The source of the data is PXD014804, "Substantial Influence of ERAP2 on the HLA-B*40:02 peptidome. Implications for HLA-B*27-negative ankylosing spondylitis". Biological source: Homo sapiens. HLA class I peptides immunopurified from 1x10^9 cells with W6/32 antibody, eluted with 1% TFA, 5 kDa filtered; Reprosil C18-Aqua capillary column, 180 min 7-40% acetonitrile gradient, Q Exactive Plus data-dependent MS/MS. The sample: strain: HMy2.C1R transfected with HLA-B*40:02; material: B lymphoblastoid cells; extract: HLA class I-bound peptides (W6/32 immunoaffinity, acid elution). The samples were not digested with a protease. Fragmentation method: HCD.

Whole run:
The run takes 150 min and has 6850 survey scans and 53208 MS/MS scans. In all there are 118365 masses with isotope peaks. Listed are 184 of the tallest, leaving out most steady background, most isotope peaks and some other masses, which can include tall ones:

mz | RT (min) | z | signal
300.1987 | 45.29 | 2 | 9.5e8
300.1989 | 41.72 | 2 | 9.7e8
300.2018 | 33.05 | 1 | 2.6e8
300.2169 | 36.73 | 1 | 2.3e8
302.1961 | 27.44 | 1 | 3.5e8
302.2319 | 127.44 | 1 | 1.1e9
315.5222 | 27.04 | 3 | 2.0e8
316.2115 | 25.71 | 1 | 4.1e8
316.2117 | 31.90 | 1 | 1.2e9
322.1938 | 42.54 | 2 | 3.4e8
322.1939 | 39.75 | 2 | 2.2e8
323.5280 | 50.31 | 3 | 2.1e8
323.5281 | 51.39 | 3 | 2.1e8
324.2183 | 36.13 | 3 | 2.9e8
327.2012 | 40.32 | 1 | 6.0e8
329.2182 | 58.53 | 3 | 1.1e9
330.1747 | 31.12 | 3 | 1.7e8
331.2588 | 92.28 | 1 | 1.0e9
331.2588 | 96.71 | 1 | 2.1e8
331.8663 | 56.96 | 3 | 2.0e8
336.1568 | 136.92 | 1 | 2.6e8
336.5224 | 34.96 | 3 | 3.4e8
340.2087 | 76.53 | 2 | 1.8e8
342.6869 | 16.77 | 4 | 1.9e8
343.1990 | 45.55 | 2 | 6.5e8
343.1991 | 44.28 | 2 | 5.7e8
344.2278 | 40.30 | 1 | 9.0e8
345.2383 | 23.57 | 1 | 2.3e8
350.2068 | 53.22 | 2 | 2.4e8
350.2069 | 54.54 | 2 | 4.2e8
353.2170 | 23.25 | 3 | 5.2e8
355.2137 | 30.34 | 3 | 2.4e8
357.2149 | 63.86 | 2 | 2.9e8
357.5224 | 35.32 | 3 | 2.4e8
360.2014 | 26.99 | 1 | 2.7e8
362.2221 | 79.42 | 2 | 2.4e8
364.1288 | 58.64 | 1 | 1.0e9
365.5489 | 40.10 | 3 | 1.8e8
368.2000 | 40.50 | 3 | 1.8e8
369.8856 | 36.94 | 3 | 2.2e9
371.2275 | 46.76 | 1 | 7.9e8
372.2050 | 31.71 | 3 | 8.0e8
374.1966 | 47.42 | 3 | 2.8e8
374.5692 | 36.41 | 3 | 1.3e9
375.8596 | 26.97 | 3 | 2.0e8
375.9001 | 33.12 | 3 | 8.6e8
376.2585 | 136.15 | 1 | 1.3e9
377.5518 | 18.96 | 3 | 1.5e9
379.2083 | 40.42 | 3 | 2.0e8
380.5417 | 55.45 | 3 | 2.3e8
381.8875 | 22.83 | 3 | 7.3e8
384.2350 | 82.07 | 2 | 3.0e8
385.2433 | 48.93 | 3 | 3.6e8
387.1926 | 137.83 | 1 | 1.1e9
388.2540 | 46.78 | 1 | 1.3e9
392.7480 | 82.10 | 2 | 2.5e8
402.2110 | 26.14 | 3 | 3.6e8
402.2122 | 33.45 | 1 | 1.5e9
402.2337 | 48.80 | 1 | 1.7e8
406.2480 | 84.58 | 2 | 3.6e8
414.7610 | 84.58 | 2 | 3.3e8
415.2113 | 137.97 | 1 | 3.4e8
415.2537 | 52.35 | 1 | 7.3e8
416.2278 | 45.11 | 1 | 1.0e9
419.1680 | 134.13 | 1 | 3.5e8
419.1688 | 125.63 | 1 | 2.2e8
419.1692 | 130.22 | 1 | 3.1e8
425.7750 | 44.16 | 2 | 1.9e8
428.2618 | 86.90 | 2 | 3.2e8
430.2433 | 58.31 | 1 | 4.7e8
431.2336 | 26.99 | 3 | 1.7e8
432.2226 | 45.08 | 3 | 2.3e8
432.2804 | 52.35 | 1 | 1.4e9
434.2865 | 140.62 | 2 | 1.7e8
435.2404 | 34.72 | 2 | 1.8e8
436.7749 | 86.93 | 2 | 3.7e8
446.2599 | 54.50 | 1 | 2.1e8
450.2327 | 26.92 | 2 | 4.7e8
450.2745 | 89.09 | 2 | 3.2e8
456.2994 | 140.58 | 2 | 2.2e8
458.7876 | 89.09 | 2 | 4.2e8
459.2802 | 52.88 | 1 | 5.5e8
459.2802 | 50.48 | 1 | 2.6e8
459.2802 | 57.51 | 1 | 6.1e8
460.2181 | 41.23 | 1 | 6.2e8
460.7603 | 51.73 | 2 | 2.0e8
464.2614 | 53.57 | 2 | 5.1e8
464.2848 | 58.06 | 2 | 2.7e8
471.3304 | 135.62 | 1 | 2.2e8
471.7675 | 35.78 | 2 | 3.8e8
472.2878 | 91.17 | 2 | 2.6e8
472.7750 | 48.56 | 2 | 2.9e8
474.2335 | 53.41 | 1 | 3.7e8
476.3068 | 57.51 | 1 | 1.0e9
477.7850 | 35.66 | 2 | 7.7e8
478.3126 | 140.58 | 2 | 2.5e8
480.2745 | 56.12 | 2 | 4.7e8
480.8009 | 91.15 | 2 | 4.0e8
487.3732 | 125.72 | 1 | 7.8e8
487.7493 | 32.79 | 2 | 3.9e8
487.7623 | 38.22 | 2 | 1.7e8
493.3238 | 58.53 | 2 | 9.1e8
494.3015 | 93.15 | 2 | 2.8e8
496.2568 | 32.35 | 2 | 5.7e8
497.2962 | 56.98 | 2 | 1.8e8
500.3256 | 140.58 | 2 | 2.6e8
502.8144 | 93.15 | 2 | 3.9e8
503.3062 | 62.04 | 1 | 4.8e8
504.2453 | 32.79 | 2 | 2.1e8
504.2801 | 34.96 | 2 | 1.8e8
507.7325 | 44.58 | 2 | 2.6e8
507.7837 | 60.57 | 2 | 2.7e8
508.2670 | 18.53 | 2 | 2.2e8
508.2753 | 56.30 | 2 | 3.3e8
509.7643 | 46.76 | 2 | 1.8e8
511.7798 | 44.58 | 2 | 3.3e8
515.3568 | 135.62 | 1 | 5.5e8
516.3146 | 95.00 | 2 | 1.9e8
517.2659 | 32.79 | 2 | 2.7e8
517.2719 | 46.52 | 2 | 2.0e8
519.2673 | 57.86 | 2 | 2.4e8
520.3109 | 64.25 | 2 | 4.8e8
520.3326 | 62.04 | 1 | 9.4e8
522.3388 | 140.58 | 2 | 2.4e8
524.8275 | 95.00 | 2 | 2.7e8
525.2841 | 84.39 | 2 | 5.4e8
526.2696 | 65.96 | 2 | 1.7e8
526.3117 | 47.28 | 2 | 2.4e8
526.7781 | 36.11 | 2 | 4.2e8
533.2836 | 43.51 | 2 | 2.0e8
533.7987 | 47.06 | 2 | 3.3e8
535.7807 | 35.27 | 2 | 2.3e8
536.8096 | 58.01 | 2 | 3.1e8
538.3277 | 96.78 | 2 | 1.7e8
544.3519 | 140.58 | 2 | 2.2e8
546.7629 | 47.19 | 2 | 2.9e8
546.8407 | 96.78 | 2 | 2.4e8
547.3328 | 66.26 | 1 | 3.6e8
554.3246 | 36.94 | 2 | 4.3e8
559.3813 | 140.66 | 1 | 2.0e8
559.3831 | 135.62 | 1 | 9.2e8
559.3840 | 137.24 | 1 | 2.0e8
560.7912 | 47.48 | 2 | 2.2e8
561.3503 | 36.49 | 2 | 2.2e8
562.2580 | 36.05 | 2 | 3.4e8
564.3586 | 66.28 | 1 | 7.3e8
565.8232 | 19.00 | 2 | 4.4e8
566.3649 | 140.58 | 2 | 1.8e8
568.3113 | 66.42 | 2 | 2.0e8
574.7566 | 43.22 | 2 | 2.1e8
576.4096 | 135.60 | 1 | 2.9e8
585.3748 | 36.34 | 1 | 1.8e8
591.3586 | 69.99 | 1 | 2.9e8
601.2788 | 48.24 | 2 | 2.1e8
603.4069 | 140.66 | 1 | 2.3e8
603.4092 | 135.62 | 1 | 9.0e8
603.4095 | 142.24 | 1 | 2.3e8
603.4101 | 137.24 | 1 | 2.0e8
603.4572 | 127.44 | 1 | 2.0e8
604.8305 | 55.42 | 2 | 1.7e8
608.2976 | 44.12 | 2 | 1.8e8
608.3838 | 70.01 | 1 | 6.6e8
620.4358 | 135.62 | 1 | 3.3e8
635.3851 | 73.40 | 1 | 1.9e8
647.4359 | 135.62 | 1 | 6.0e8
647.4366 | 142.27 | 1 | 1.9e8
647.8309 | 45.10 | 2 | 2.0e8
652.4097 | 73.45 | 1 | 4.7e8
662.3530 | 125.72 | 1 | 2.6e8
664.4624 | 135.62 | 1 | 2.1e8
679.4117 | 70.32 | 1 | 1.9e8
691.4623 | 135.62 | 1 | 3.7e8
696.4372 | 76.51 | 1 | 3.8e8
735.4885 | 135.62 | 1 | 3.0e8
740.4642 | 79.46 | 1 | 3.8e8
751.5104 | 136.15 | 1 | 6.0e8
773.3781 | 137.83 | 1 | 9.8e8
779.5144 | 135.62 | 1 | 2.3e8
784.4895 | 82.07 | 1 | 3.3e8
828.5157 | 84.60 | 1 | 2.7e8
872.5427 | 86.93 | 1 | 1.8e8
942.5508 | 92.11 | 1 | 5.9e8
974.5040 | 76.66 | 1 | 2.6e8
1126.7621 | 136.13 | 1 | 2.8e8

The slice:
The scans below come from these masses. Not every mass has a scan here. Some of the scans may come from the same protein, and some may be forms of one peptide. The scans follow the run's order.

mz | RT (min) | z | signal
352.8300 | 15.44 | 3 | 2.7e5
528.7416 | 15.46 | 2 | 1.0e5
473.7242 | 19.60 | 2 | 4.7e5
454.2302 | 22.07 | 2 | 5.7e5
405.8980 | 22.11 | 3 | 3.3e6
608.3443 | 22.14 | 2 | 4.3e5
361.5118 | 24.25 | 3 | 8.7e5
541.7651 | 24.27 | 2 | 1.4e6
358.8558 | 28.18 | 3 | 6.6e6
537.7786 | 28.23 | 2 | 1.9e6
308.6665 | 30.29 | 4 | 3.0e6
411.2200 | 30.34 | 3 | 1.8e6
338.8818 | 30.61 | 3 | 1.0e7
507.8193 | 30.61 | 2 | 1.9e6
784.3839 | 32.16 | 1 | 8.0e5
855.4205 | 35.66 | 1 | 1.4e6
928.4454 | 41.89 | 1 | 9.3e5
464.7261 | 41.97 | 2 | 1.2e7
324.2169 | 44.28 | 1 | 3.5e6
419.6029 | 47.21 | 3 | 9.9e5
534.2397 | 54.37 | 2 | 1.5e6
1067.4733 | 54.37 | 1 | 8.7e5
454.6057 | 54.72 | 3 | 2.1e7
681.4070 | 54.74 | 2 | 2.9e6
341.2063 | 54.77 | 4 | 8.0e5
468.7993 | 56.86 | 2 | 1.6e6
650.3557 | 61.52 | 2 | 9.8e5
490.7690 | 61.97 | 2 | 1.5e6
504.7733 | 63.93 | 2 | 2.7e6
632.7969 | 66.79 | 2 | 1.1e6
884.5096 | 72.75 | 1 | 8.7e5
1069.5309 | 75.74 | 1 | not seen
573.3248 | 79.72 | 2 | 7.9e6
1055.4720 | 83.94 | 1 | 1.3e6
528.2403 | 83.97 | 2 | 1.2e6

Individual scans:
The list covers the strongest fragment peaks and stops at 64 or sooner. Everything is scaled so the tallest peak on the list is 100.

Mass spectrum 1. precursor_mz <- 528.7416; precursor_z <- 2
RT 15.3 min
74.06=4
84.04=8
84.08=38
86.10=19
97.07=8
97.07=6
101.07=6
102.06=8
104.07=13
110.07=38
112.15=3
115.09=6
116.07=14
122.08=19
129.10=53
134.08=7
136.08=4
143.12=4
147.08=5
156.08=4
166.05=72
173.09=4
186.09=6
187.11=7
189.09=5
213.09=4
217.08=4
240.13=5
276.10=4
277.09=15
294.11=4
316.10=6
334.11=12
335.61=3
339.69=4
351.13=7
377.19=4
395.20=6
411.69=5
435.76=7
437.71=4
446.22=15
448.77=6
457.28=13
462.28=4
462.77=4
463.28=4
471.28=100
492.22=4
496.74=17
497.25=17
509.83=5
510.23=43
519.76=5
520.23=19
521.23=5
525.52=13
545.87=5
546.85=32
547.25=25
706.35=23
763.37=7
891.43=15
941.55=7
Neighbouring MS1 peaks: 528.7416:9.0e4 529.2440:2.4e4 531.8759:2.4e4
Call: KEHDPVGQM[Oxidation]
Confidence in the match: high
Matched peaks: 166.05 = y1, 510.23 = b4, 84.08 = immonium K-NH3, 110.07 = immonium H, 547.25 = y5, 706.35 = b6, 520.23 = p-NH3^2+, 497.25 = p-CH4SO^2+ M+1, 496.74 = p-CH4SO^2+, 277.09 = y2-NH3, 446.22 = b8^2+, 891.43 = b8, 334.11 = y3-NH3, 84.04 = immonium E-H2O, 102.06 = immonium E, 763.37 = b7, 351.13 = y3, 101.07 = immonium Q, 395.20 = b3, 240.13 = b2-H2O, 492.22 = b4-H2O, 276.10 = y2-H2O, 437.71 = b8-NH3^2+, 294.11 = y2, 377.19 = b3-H2O

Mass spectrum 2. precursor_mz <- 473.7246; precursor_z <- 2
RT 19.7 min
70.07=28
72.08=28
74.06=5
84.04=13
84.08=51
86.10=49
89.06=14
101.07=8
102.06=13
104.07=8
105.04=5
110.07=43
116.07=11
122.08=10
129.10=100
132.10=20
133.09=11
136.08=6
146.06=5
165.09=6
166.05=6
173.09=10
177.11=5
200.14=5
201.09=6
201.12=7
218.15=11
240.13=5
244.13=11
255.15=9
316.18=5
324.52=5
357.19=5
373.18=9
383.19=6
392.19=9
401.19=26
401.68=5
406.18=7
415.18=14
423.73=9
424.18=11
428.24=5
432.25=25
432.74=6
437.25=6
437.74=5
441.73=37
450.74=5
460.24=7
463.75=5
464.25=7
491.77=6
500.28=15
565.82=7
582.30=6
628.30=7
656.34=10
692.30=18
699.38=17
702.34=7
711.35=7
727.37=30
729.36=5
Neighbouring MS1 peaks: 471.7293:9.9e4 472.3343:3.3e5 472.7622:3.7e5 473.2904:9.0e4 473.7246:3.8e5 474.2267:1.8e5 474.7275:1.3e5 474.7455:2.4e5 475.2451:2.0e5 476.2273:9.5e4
Call: unassigned

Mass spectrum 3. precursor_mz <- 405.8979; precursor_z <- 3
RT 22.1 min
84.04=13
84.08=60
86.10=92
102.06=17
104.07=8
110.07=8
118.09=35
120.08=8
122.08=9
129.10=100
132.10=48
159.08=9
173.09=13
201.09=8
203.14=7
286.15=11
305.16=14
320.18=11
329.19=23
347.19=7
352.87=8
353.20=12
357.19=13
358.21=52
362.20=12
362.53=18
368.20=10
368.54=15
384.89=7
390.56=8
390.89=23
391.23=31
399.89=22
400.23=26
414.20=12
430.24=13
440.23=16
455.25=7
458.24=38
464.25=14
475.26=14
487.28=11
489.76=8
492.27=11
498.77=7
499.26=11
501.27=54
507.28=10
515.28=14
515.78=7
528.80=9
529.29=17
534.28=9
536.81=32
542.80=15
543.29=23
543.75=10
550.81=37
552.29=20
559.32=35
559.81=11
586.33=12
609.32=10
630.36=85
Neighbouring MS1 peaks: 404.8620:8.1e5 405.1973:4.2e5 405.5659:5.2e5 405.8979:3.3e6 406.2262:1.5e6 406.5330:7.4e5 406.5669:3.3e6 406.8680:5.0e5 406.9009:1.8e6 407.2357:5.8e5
Call: REATKAAREAL
Confidence in the match: high
Matched peaks: 86.10 = immonium L/I, 630.36 = y6, 84.08 = immonium K-NH3, 132.10 = y1, 458.24 = b4, 559.32 = y5, 400.23 = p-NH3^3+, 329.19 = b6^2+, 399.89 = p-H2O^3+, 102.06 = immonium E, 440.23 = b4-H2O, 542.80 = b10^2+, 430.24 = a4, 84.04 = immonium E-H2O, 357.19 = b3, 586.33 = b5, 286.15 = b2, 320.18 = b6-H2O^2+, 507.28 = b9^2+, 534.28 = b10-NH3^2+, 203.14 = y2, 498.77 = b9-NH3^2+

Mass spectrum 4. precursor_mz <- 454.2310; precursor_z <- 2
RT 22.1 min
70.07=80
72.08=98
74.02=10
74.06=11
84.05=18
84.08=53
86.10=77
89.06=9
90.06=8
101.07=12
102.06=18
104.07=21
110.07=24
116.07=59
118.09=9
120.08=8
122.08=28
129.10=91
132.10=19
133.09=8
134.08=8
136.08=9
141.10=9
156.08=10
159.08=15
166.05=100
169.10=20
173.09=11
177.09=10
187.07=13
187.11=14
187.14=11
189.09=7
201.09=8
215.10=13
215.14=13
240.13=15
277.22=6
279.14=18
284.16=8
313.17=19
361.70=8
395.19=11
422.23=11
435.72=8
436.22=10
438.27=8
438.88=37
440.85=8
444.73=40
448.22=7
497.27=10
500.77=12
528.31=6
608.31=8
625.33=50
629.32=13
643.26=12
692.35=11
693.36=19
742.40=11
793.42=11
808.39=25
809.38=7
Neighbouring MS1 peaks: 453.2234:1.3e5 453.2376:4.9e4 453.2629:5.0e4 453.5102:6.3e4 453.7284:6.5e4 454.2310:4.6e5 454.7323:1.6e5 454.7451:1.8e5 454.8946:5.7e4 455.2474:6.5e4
Call: VDKQSALM[Oxidation]
Confidence in the match: fairly high
Matched peaks: 166.05 = y1, 72.08 = immonium V, 86.10 = immonium L/I, 84.08 = immonium K-NH3, 808.39 = y7, 693.36 = y6, 84.05 = immonium Q-NH3, 279.14 = y2, 102.06 = y1-CH4SO, 187.11 = a2, 215.14 = y2-CH4SO, 629.32 = b6, 215.10 = b2, 101.07 = immonium Q, 422.23 = p-CH4SO^2+, 742.40 = b7

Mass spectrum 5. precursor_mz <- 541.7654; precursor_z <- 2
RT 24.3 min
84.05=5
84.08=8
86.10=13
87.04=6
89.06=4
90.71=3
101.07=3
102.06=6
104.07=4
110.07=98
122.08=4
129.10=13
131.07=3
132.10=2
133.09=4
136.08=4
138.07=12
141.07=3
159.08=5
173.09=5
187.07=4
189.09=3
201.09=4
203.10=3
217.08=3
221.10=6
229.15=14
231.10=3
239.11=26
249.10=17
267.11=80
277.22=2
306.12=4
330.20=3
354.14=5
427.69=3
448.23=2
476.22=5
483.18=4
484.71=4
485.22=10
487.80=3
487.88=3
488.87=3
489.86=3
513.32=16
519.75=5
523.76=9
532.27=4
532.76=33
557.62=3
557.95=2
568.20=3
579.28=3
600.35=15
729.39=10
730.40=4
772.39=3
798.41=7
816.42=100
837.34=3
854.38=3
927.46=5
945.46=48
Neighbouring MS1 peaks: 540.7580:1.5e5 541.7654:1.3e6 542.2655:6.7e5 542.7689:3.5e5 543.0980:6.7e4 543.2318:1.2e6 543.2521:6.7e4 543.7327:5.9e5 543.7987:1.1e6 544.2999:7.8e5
Call: HESEGGRTPL
Confidence in the match: high
Matched peaks: 816.42 = y8, 110.07 = immonium H, 267.11 = b2, 945.46 = y9, 532.76 = p-H2O^2+, 239.11 = a2, 249.10 = b2-H2O, 600.35 = y6, 229.15 = y2, 86.10 = immonium L/I, 729.39 = y7, 798.41 = y8-H2O, 102.06 = immonium E, 927.46 = y9-H2O, 354.14 = b3, 476.22 = b9^2+, 159.08 = int EG-CO, 84.05 = immonium E-H2O, 483.18 = b4, 187.07 = int EG, 837.34 = b8-NH3, 854.38 = b8, 217.08 = int ES, 427.69 = b8^2+, 189.09 = int ES-CO, 330.20 = y3, 132.10 = y1

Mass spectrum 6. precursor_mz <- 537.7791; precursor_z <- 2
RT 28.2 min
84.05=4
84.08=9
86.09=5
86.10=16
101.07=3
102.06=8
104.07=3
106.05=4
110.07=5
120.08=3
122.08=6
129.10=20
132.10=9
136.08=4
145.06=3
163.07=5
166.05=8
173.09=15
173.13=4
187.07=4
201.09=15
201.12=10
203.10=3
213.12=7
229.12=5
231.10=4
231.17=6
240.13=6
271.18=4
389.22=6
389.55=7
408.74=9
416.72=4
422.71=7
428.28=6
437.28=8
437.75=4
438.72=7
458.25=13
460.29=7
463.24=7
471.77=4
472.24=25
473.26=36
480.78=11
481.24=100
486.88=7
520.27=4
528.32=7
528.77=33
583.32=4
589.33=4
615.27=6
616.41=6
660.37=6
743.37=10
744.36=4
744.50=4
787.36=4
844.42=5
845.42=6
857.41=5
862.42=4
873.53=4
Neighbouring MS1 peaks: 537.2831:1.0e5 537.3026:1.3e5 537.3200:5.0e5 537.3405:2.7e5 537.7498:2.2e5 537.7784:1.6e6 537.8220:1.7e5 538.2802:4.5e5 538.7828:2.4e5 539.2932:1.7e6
Call: EERAETARL
Confidence in the match: high
Matched peaks: 473.26 = y8^2+, 528.77 = p-H2O^2+, 472.24 = b8^2+, 86.10 = immonium L/I, 132.10 = y1, 408.74 = y7^2+, 460.29 = y4, 660.37 = y6, 615.27 = b5, 589.33 = y5, 231.10 = a2, 271.18 = y2-NH3, 787.36 = b7

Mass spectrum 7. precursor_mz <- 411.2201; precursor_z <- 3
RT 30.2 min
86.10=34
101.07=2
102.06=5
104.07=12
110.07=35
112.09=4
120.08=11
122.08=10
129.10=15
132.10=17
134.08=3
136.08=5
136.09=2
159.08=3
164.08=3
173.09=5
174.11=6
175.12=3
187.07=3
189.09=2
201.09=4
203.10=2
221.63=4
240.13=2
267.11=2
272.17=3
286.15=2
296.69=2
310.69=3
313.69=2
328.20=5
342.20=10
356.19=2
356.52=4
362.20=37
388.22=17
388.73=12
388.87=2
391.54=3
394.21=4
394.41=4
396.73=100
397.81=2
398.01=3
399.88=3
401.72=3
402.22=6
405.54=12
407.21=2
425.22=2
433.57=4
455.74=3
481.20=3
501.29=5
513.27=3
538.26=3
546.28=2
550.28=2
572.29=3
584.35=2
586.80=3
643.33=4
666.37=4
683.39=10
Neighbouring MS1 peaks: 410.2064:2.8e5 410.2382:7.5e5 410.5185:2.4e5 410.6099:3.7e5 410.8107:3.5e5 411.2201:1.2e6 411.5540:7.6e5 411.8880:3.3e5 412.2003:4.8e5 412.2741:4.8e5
Call: RERFPSHRF
Confidence in the match: high
Matched peaks: 110.07 = immonium H, 405.54 = p-NH3^3+, 120.08 = immonium F, 102.06 = immonium E, 221.63 = b3^2+, 643.33 = y5, 112.09 = immonium R-NH3, 572.29 = b4-NH3, 455.74 = b7^2+, 425.22 = b3-NH3, 286.15 = b2, 546.28 = y4

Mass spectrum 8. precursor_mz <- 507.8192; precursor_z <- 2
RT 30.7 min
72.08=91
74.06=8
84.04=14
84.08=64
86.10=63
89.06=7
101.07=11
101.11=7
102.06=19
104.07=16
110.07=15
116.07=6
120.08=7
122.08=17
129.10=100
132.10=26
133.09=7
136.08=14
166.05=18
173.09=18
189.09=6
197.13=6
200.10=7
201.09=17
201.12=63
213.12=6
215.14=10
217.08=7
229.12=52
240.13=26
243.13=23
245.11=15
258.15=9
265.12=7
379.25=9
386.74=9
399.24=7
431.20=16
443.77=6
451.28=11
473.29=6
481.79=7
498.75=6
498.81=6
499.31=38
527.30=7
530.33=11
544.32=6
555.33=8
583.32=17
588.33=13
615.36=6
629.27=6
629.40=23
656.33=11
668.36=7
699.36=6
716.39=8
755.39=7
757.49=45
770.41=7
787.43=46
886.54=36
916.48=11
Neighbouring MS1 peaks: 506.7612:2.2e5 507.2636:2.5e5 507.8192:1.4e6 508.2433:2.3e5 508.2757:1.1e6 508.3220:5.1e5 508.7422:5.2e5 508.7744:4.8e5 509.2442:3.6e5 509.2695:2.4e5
Call: KEKVERIL
Confidence in the match: fairly high
Matched peaks: 72.08 = immonium V, 84.08 = immonium K-NH3, 86.10 = immonium L/I, 757.49 = y6, 499.31 = p-NH3^2+, 886.54 = y7, 240.13 = b2-H2O, 132.10 = y1, 629.40 = y5, 102.06 = immonium E, 84.04 = immonium E-H2O, 530.33 = y4, 379.25 = y6^2+, 258.15 = b2, 399.24 = int ERI, 101.11 = a1, 443.77 = y7^2+, 498.81 = p-H2O^2+

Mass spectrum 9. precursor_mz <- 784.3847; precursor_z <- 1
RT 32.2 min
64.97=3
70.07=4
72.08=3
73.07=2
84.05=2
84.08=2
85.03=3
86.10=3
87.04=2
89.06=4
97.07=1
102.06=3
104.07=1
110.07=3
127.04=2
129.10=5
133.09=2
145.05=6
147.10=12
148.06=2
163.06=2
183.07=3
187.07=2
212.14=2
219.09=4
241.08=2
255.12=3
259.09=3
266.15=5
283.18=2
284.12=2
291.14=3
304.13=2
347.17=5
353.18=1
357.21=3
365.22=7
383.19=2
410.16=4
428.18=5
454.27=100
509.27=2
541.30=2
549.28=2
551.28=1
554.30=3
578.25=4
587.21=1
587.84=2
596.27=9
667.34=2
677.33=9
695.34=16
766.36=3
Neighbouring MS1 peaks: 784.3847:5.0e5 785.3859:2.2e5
Call: GEGSPPAVA
Confidence in the match: high
Matched peaks: 454.27 = y5, 695.34 = b8, 596.27 = b7, 677.33 = b8-H2O, 365.22 = int PPAV, 266.15 = int PPA, 428.18 = b5, 578.25 = b7-H2O, 410.16 = b5-H2O, 70.07 = immonium P, 72.08 = immonium V, 357.21 = y4, 102.06 = immonium E, 84.05 = immonium E-H2O, 187.07 = b2, 667.34 = a8, 541.30 = y6, 353.18 = int SPPA

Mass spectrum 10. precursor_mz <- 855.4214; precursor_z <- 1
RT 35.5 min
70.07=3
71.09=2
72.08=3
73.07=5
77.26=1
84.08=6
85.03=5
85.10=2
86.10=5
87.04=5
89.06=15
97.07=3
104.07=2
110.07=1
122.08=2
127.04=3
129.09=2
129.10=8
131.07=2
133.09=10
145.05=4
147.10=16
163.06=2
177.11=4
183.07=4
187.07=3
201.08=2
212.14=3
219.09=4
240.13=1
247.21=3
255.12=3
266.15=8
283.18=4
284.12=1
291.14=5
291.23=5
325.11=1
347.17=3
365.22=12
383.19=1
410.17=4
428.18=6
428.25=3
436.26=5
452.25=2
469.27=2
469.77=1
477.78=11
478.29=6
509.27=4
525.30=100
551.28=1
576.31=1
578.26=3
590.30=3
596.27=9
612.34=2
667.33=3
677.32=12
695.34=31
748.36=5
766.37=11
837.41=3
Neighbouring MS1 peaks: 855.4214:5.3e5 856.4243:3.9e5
Against scan 9, this peptide measures about 71.04 Da heavier. Recurring here: that scan's b2, b5, b7 and b8. Moved by the same mass: that scan's y4 to 428.25 (y5 here), y5 to 525.30 (y6 here), y6 to 612.34 (y7 here).
Call: GEGSPPAVAA
Confidence in the match: high
Matched peaks: 525.30 = y6, 695.34 = b8, 365.22 = int PPAV, 677.32 = b8-H2O, 766.37 = b9, 596.27 = b7, 266.15 = int PPA, 428.18 = b5, 436.26 = int PPAVA, 748.36 = b9-H2O, 410.17 = b5-H2O, 578.26 = b7-H2O, 70.07 = immonium P, 428.25 = y5, 72.08 = immonium V, 187.07 = b2, 837.41 = p-H2O, 612.34 = y7

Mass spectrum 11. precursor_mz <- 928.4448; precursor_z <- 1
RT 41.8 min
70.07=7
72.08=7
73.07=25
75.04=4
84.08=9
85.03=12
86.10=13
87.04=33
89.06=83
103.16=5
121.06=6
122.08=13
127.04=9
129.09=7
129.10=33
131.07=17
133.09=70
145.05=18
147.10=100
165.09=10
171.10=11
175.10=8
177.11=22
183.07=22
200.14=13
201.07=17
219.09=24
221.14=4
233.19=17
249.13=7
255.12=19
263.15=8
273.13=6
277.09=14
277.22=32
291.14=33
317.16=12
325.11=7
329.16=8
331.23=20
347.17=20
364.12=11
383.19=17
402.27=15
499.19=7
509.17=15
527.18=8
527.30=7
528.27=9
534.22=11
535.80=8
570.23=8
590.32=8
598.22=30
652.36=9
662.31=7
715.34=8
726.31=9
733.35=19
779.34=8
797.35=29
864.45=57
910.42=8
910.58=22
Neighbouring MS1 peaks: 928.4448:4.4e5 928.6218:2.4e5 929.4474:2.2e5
Call: M[Oxidation]ESYAKAL
Confidence in the match: high
Matched peaks: 864.45 = p-CH4SO, 598.22 = b5, 797.35 = b7, 331.23 = y3, 733.35 = b7-CH4SO, 402.27 = y4, 509.17 = b4-H2O, 277.09 = b2, 86.10 = immonium L/I, 534.22 = b5-CH4SO, 364.12 = b3, 652.36 = y6, 726.31 = b6, 84.08 = immonium K-NH3, 527.18 = b4, 779.34 = b7-H2O, 662.31 = b6-CH4SO, 499.19 = a4

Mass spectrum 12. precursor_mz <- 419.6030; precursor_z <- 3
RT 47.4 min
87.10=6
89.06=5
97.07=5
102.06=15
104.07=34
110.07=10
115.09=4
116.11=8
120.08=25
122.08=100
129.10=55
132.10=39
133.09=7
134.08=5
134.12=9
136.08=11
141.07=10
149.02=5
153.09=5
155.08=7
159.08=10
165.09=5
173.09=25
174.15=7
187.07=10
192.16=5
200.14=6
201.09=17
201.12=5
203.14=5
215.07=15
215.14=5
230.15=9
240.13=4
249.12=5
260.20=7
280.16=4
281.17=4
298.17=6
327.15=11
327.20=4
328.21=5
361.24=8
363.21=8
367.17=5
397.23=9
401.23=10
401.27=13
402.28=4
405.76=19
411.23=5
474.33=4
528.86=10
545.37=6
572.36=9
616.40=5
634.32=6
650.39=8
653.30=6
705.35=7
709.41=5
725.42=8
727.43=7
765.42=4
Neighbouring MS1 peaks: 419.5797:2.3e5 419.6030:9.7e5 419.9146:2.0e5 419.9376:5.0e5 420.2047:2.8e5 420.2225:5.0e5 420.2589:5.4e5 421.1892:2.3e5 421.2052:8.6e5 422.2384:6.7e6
Call: AEAKKLAAITKL
Confidence in the match: high
Matched peaks: 132.10 = y1, 173.09 = a2, 201.09 = b2, 102.06 = immonium E, 528.86 = y10^2+, 361.24 = y3, 260.20 = y2, 545.37 = y5, 616.40 = y6, 474.33 = y4

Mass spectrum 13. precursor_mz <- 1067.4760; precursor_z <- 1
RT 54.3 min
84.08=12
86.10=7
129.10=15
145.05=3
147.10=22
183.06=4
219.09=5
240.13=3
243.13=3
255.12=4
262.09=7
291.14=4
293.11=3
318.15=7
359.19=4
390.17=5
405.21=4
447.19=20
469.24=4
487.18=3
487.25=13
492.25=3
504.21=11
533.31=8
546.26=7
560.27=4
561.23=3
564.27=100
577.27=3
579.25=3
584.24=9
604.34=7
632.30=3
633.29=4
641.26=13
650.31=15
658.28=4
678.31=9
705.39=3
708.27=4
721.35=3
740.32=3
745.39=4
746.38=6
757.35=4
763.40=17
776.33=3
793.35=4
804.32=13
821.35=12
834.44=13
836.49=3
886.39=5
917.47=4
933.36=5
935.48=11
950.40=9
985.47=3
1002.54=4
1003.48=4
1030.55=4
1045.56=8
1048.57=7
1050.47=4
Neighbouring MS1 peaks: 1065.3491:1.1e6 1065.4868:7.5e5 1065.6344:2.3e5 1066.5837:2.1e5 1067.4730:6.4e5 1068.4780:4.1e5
Call: LEM[Oxidation]NPGYEV
Confidence in the match: high
Matched peaks: 564.27 = y5, 447.19 = int PGYE, 641.26 = b6-NH3, 804.32 = b7-NH3, 821.35 = b7, 504.21 = b4, 584.24 = b5-NH3, 678.31 = y6, 950.40 = b8, 262.09 = int M[Oxidation]N, 318.15 = int PGY, 86.10 = immonium L/I, 546.26 = y5-H2O, 933.36 = b8-NH3, 886.39 = b8-CH4SO, 390.17 = b3, 658.28 = b6, 793.35 = a7, 1003.48 = p-CH4SO, 757.35 = b7-CH4SO, 487.18 = b4-NH3, 243.13 = b2, 293.11 = int YE

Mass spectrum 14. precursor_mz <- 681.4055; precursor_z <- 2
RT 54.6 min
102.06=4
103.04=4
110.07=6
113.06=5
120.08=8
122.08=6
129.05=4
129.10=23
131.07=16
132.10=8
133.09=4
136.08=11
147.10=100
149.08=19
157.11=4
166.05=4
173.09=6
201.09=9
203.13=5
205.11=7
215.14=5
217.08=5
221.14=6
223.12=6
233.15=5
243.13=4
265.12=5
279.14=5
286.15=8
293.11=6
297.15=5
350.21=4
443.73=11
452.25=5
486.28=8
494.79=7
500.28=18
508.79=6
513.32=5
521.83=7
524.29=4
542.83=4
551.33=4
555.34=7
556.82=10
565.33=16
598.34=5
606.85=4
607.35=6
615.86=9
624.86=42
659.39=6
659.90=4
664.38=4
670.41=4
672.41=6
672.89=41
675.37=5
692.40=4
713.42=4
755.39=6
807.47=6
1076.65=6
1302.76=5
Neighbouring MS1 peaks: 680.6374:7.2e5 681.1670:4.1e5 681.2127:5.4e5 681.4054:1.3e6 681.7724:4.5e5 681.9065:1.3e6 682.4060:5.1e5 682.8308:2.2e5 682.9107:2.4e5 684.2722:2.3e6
Call: REIRHPNIITL
Confidence in the match: high
Matched peaks: 672.89 = p-NH3^2+, 500.28 = b8-NH3^2+, 565.33 = b9^2+, 443.73 = b7-NH3^2+, 556.82 = b9-NH3^2+, 615.86 = b10^2+, 132.10 = y1, 286.15 = b2, 555.34 = b4, 672.41 = p-H2O^2+, 508.79 = b8^2+, 807.47 = y7, 607.35 = b10-NH3^2+, 110.07 = immonium H, 1076.65 = y9, 675.37 = b5-NH3, 452.25 = b7^2+, 215.14 = y2-H2O, 233.15 = y2, 606.85 = b10-H2O^2+, 692.40 = b5, 102.06 = immonium E, 670.41 = y6

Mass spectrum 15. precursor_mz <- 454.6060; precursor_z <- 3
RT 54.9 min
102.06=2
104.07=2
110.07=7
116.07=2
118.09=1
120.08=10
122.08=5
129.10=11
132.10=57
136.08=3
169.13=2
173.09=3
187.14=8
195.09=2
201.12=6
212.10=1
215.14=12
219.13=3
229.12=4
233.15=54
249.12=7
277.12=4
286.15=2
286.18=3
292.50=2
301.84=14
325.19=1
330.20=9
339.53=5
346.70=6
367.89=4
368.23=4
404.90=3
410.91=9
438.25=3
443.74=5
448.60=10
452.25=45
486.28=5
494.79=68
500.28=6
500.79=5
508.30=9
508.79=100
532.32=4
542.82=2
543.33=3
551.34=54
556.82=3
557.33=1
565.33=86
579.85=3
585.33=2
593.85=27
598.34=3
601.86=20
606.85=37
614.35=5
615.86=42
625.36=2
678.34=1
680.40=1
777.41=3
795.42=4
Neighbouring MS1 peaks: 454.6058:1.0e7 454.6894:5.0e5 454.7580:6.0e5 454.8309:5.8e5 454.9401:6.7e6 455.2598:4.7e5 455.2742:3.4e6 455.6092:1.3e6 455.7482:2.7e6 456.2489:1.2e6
The same neutral mass as scan 14, at another charge and at about the same time. Shared peaks include scan 14's b2, b7^2+, b8^2+, b9^2+, b10^2+, y1 and y2.
Call: REIRHPNIITL
Confidence in the match: high
Matched peaks: 508.79 = b8^2+, 565.33 = b9^2+, 132.10 = y1, 233.15 = y2, 452.25 = b7^2+, 615.86 = b10^2+, 606.85 = b10-H2O^2+, 215.14 = y2-H2O, 448.60 = p-H2O^3+, 110.07 = immonium H, 346.70 = b5^2+, 500.28 = b8-NH3^2+, 443.74 = b7-NH3^2+, 556.82 = b9-NH3^2+, 286.15 = b2, 102.06 = immonium E, 212.10 = int PN, 325.19 = int PNI

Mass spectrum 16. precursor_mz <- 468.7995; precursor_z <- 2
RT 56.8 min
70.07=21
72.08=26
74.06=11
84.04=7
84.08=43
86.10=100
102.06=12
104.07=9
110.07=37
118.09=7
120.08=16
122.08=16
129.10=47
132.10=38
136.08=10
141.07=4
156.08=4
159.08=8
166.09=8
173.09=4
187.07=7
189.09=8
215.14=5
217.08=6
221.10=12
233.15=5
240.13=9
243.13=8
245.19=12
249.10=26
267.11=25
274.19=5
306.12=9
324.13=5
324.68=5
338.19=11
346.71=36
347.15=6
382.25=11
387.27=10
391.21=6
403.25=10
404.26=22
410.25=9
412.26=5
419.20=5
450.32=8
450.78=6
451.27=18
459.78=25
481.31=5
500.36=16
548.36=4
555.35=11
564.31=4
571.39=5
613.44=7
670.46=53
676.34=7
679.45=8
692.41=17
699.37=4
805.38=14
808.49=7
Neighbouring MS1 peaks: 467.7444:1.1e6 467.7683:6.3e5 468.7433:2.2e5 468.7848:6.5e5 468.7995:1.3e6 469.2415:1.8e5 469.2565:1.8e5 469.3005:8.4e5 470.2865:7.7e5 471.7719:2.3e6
Call: KEVVVHLL
Confidence in the match: high
Matched peaks: 86.10 = immonium L/I, 84.08 = immonium K-NH3, 132.10 = y1, 110.07 = immonium H, 346.71 = b6^2+, 72.08 = immonium V, 692.41 = b6, 102.06 = immonium E, 245.19 = y2, 382.25 = y3, 338.19 = b6-NH3^2+, 555.35 = b5, 403.25 = b7^2+, 240.13 = b2-H2O, 679.45 = y6, 808.49 = y7, 84.04 = immonium E-H2O, 481.31 = y4

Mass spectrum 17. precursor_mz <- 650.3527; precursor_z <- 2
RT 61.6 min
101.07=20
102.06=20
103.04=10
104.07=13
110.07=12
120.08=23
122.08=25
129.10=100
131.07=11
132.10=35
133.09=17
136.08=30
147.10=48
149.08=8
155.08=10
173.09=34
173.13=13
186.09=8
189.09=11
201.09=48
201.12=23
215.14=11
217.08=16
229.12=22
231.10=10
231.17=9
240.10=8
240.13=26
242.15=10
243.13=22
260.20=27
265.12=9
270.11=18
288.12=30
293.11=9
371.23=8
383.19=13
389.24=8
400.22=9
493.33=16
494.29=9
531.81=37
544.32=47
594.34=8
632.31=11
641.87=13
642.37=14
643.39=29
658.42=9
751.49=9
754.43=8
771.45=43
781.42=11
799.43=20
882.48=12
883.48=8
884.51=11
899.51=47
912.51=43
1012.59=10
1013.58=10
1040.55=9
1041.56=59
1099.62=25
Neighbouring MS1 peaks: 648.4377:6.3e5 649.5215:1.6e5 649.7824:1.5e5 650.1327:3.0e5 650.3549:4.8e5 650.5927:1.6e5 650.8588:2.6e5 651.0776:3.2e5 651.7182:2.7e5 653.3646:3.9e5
Call: AESLQQVRQQL
Confidence in the match: high
Matched peaks: 201.09 = b2, 544.32 = y4, 899.51 = y7, 771.45 = y6, 132.10 = y1, 173.09 = a2, 288.12 = b3, 643.39 = y5, 1099.62 = y9, 243.13 = y2-NH3, 101.07 = immonium Q, 102.06 = immonium E, 270.11 = b3-H2O, 383.19 = b4-H2O, 882.48 = y7-NH3, 1012.59 = y8, 242.15 = y2-H2O, 1040.55 = b9, 754.43 = y6-NH3

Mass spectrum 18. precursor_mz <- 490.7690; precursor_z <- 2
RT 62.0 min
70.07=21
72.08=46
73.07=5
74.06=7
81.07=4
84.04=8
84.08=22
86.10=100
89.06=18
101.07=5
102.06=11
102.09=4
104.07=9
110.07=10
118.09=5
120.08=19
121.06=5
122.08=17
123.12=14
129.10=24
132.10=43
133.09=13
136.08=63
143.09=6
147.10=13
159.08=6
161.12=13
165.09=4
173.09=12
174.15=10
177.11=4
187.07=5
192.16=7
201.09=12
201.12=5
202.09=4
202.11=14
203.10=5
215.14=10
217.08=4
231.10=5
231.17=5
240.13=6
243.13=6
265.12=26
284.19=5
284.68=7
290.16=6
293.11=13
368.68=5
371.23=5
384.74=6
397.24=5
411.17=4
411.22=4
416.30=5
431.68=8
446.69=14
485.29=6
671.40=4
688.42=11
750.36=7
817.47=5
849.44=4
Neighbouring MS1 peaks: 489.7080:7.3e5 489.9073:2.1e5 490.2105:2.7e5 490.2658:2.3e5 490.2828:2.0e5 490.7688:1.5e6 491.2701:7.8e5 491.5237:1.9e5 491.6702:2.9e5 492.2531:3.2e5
Call: YEKTVEVL
Confidence in the match: low
Alternative assignments: YEEKISVL, very low
Matched peaks (best match): 86.10 = immonium L/I, 136.08 = immonium Y, 72.08 = immonium V, 132.10 = y1, 265.12 = a2, 84.08 = immonium K-NH3, 293.11 = b2, 102.06 = immonium E, 688.42 = y6, 84.04 = immonium E-H2O, 74.06 = immonium T, 750.36 = b6, 817.47 = y7, 231.17 = y2, 201.12 = int TV, 671.40 = y6-NH3, 849.44 = b7

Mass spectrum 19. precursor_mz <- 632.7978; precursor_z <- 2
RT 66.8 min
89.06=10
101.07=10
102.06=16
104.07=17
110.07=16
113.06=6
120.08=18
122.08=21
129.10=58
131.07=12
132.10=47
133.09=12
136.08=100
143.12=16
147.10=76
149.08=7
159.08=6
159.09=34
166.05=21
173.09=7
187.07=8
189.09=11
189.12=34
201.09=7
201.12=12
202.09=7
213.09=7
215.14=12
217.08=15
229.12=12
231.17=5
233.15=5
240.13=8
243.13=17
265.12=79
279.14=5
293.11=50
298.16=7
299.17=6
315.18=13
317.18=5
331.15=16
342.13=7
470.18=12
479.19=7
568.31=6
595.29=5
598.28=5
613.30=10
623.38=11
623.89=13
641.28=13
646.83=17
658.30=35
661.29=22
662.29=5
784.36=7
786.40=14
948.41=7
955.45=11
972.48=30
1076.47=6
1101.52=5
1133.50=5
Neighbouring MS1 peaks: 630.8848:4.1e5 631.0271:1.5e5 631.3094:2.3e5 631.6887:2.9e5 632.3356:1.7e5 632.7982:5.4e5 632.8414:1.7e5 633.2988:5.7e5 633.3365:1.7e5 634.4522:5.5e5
Call: YEWKPDEQGL
Confidence in the match: high
Matched peaks: 136.08 = immonium Y, 265.12 = a2, 293.11 = b2, 132.10 = y1, 658.30 = y6, 159.09 = immonium W, 189.12 = y2, 972.48 = y8, 102.06 = immonium E, 786.40 = y7, 315.18 = int WK, 641.28 = y6-NH3, 955.45 = y8-NH3, 101.07 = immonium Q, 342.13 = int PDE, 213.09 = int PD, 479.19 = b3, 948.41 = b7, 1076.47 = b8, 299.17 = y3-H2O, 1101.52 = y9, 317.18 = y3, 1133.50 = b9

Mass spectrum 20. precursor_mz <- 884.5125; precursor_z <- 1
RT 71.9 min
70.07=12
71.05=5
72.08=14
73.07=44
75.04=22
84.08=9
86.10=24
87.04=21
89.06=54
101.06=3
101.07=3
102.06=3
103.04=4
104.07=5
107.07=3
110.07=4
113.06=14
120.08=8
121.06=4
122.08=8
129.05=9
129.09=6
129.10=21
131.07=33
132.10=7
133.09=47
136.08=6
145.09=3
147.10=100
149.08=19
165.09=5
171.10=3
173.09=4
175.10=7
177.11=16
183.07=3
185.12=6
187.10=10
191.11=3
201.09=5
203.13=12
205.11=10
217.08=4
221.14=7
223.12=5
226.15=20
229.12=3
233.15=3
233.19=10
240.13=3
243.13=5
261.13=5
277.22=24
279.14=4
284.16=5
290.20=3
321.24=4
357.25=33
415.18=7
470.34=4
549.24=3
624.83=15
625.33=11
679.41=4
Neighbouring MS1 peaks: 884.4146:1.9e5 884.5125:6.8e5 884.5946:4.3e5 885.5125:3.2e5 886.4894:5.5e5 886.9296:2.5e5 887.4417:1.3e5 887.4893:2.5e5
Call: AEVDLPKL
Confidence in the match: fairly high
Matched peaks: 357.25 = y3, 86.10 = immonium L/I, 72.08 = immonium V, 70.07 = immonium P, 84.08 = immonium K-NH3, 415.18 = b4, 132.10 = y1, 201.09 = b2, 470.34 = y4, 173.09 = a2, 102.06 = immonium E

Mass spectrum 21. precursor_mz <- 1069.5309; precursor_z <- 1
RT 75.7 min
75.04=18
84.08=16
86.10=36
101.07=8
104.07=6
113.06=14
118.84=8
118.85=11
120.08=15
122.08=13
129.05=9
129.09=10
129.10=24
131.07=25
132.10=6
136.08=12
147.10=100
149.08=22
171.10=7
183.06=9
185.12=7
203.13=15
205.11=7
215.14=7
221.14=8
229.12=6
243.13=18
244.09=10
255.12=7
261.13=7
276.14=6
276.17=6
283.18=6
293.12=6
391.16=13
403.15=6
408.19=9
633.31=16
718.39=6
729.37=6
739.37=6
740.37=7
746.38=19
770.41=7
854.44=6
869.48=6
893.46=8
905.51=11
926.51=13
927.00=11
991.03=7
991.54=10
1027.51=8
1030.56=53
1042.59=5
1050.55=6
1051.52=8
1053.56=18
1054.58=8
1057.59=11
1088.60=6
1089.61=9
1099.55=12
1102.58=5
Call: NEFKNIFGT
Confidence in the match: high
Matched peaks: 86.10 = immonium L/I, 746.38 = b6, 633.31 = b5, 84.08 = immonium K-NH3, 120.08 = immonium F, 391.16 = b3, 244.09 = b2, 1051.52 = p-H2O, 893.46 = b7, 718.39 = a6, 729.37 = b6-NH3

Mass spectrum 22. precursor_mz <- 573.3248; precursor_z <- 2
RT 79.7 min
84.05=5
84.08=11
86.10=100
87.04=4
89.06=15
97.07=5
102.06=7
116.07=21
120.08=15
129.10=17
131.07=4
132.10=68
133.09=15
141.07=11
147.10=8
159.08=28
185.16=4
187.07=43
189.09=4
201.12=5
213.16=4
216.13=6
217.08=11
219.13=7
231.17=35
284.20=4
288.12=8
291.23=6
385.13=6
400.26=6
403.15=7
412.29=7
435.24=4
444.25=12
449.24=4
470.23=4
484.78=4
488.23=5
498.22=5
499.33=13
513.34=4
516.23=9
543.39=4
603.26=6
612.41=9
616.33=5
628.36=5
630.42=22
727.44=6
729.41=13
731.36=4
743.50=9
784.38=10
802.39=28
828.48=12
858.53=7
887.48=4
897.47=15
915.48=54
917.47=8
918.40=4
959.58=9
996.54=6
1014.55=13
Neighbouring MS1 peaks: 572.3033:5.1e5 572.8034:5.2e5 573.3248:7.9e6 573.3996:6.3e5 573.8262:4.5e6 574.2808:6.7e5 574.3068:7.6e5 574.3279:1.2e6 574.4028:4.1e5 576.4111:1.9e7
Call: GETDLSKALVL
Confidence in the match: high
Matched peaks: 86.10 = immonium L/I, 132.10 = y1, 915.48 = b9, 187.07 = b2, 231.17 = y2, 802.39 = b8, 159.08 = a2, 630.42 = y6, 897.47 = b9-H2O, 1014.55 = b10, 444.25 = int DLSK, 84.08 = immonium K-NH3, 217.08 = int TD, 784.38 = b8-H2O, 612.41 = y6-H2O, 743.50 = y7, 959.58 = y9, 516.23 = b5, 288.12 = b3, 403.15 = b4, 858.53 = y8, 412.29 = int KALV, 102.06 = immonium E, 603.26 = b6, 385.13 = b4-H2O, 216.13 = int SK, 400.26 = int LSKA, 996.54 = b10-H2O, 84.05 = immonium E-H2O, 201.12 = int LS, 488.23 = a5, 498.22 = b5-H2O, 543.39 = y5, 731.36 = b7, 189.09 = int TD-CO, 449.24 = b9-H2O^2+, 213.16 = y2-H2O, 887.48 = a9, 284.20 = int ALV

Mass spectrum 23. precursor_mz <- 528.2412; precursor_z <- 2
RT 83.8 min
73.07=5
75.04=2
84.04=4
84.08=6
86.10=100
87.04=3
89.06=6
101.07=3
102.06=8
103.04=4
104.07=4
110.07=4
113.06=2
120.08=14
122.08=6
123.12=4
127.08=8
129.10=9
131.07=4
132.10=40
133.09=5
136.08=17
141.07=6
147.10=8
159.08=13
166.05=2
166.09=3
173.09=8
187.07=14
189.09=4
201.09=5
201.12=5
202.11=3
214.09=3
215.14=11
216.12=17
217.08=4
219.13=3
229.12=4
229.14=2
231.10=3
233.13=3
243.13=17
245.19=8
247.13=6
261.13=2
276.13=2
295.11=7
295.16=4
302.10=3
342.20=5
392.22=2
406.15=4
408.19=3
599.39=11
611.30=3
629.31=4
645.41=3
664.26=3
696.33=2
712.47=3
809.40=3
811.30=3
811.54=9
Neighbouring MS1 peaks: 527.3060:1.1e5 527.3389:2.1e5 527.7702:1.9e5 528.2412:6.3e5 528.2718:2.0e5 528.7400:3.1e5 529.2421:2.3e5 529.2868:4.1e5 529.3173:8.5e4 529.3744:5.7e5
Call: GEDSQFM[Oxidation]IL
Confidence in the match: high
Matched peaks: 86.10 = immonium L/I, 132.10 = y1, 187.07 = b2, 120.08 = immonium F, 159.08 = a2, 102.06 = immonium E, 245.19 = y2, 295.11 = int FM[Oxidation], 84.04 = immonium E-H2O, 664.26 = b6, 233.13 = int M[Oxidation]I-CO, 302.10 = b3, 811.30 = b7, 101.07 = immonium Q, 408.19 = int FM[Oxidation]I, 392.22 = y3, 261.13 = int M[Oxidation]I, 276.13 = int QF

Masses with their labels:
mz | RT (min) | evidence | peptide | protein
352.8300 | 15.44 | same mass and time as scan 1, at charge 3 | KEHDPVGQM[Oxidation] | CSE1L
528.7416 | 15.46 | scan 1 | KEHDPVGQM[Oxidation] | CSE1L
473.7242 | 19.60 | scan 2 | unknown | -
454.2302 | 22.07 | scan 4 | VDKQSALM[Oxidation] | SMARCA4
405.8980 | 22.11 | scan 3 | REATKAAREAL | CCT2
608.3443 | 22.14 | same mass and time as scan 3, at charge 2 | REATKAAREAL | CCT2
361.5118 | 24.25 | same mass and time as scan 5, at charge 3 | HESEGGRTPL | ANKRD17 (or a close relative)
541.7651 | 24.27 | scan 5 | HESEGGRTPL | ANKRD17 (or a close relative)
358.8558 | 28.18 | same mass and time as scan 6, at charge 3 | EERAETARL | CCT2
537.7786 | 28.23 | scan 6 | EERAETARL | CCT2
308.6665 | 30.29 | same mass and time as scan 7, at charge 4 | RERFPSHRF | IMPA2
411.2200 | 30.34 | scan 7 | RERFPSHRF | IMPA2
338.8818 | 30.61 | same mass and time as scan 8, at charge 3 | KEKVERIL | CCT2
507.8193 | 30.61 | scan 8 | KEKVERIL | CCT2
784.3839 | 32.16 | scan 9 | GEGSPPAVA | ANKRD17
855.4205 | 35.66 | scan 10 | GEGSPPAVAA | ANKRD17
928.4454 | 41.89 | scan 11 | M[Oxidation]ESYAKAL | CCT2
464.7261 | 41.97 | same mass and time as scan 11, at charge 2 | M[Oxidation]ESYAKAL | CCT2
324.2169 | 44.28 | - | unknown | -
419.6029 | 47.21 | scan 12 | AEAKKLAAITKL | MCM10
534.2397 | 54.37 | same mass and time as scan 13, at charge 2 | LEM[Oxidation]NPGYEV | SMARCA4 (or a close relative)
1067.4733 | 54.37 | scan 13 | LEM[Oxidation]NPGYEV | SMARCA4 (or a close relative)
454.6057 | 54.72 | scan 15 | REIRHPNIITL | DAPK3
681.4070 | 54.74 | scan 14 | REIRHPNIITL | DAPK3
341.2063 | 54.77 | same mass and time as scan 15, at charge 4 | REIRHPNIITL | DAPK3
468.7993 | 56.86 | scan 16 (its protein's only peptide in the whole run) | KEVVVHLL | HERC4 (rests on one peptide)
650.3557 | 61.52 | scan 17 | AESLQQVRQQL | STAT1
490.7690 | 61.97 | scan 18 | YEKTVEVL (uncertain) | CYFIP2 (or a close relative), if the peptide is right
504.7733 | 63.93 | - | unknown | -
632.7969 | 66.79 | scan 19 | YEWKPDEQGL | TNPO1
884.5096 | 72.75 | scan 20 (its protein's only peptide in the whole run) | AEVDLPKL | PIH1D1 (rests on one peptide)
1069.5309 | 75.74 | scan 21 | NEFKNIFGT | DAPK3 (or a close relative)
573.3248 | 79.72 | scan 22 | GETDLSKALVL | IMPA2
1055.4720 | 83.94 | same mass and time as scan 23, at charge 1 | GEDSQFM[Oxidation]IL | CLSPN
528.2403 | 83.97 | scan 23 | GEDSQFM[Oxidation]IL | CLSPN

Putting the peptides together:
- Scans 3, 6, 8 and 11: 4 peptides of T-complex protein 1 subunit beta (CCT2, P78371). These scans cover residues 18-26, 131-141, 276-283 and 436-443 of its 535 residues.
- Scans 4 and 13: 2 peptides of SWI/SNF-related matrix-associated actin-dependent regulator of chromatin subfamily A member 4 (SMARCA4, P51532). These scans cover residues 643-651 and 742-749 of its 1647 residues. 1 of the peptides could also come from a close relative.
- Scans 5, 9 and 10: 3 peptides of Ankyrin repeat domain-containing protein 17 (ANKRD17, O75179). These scans cover residues 16-25 and 625-634 of its 2603 residues. 1 of the peptides could also come from a close relative.
- Scans 7 and 22: 2 peptides of Inositol monophosphatase 2 (IMPA2, O14732). These scans cover residues 70-78 and 161-171 of its 288 residues.
- Scans 14, 15 and 21: 2 peptides of Death-associated protein kinase 3 (DAPK3, O43293). These scans cover residues 69-79 and 172-180 of its 454 residues. 1 of the peptides could also come from a close relative.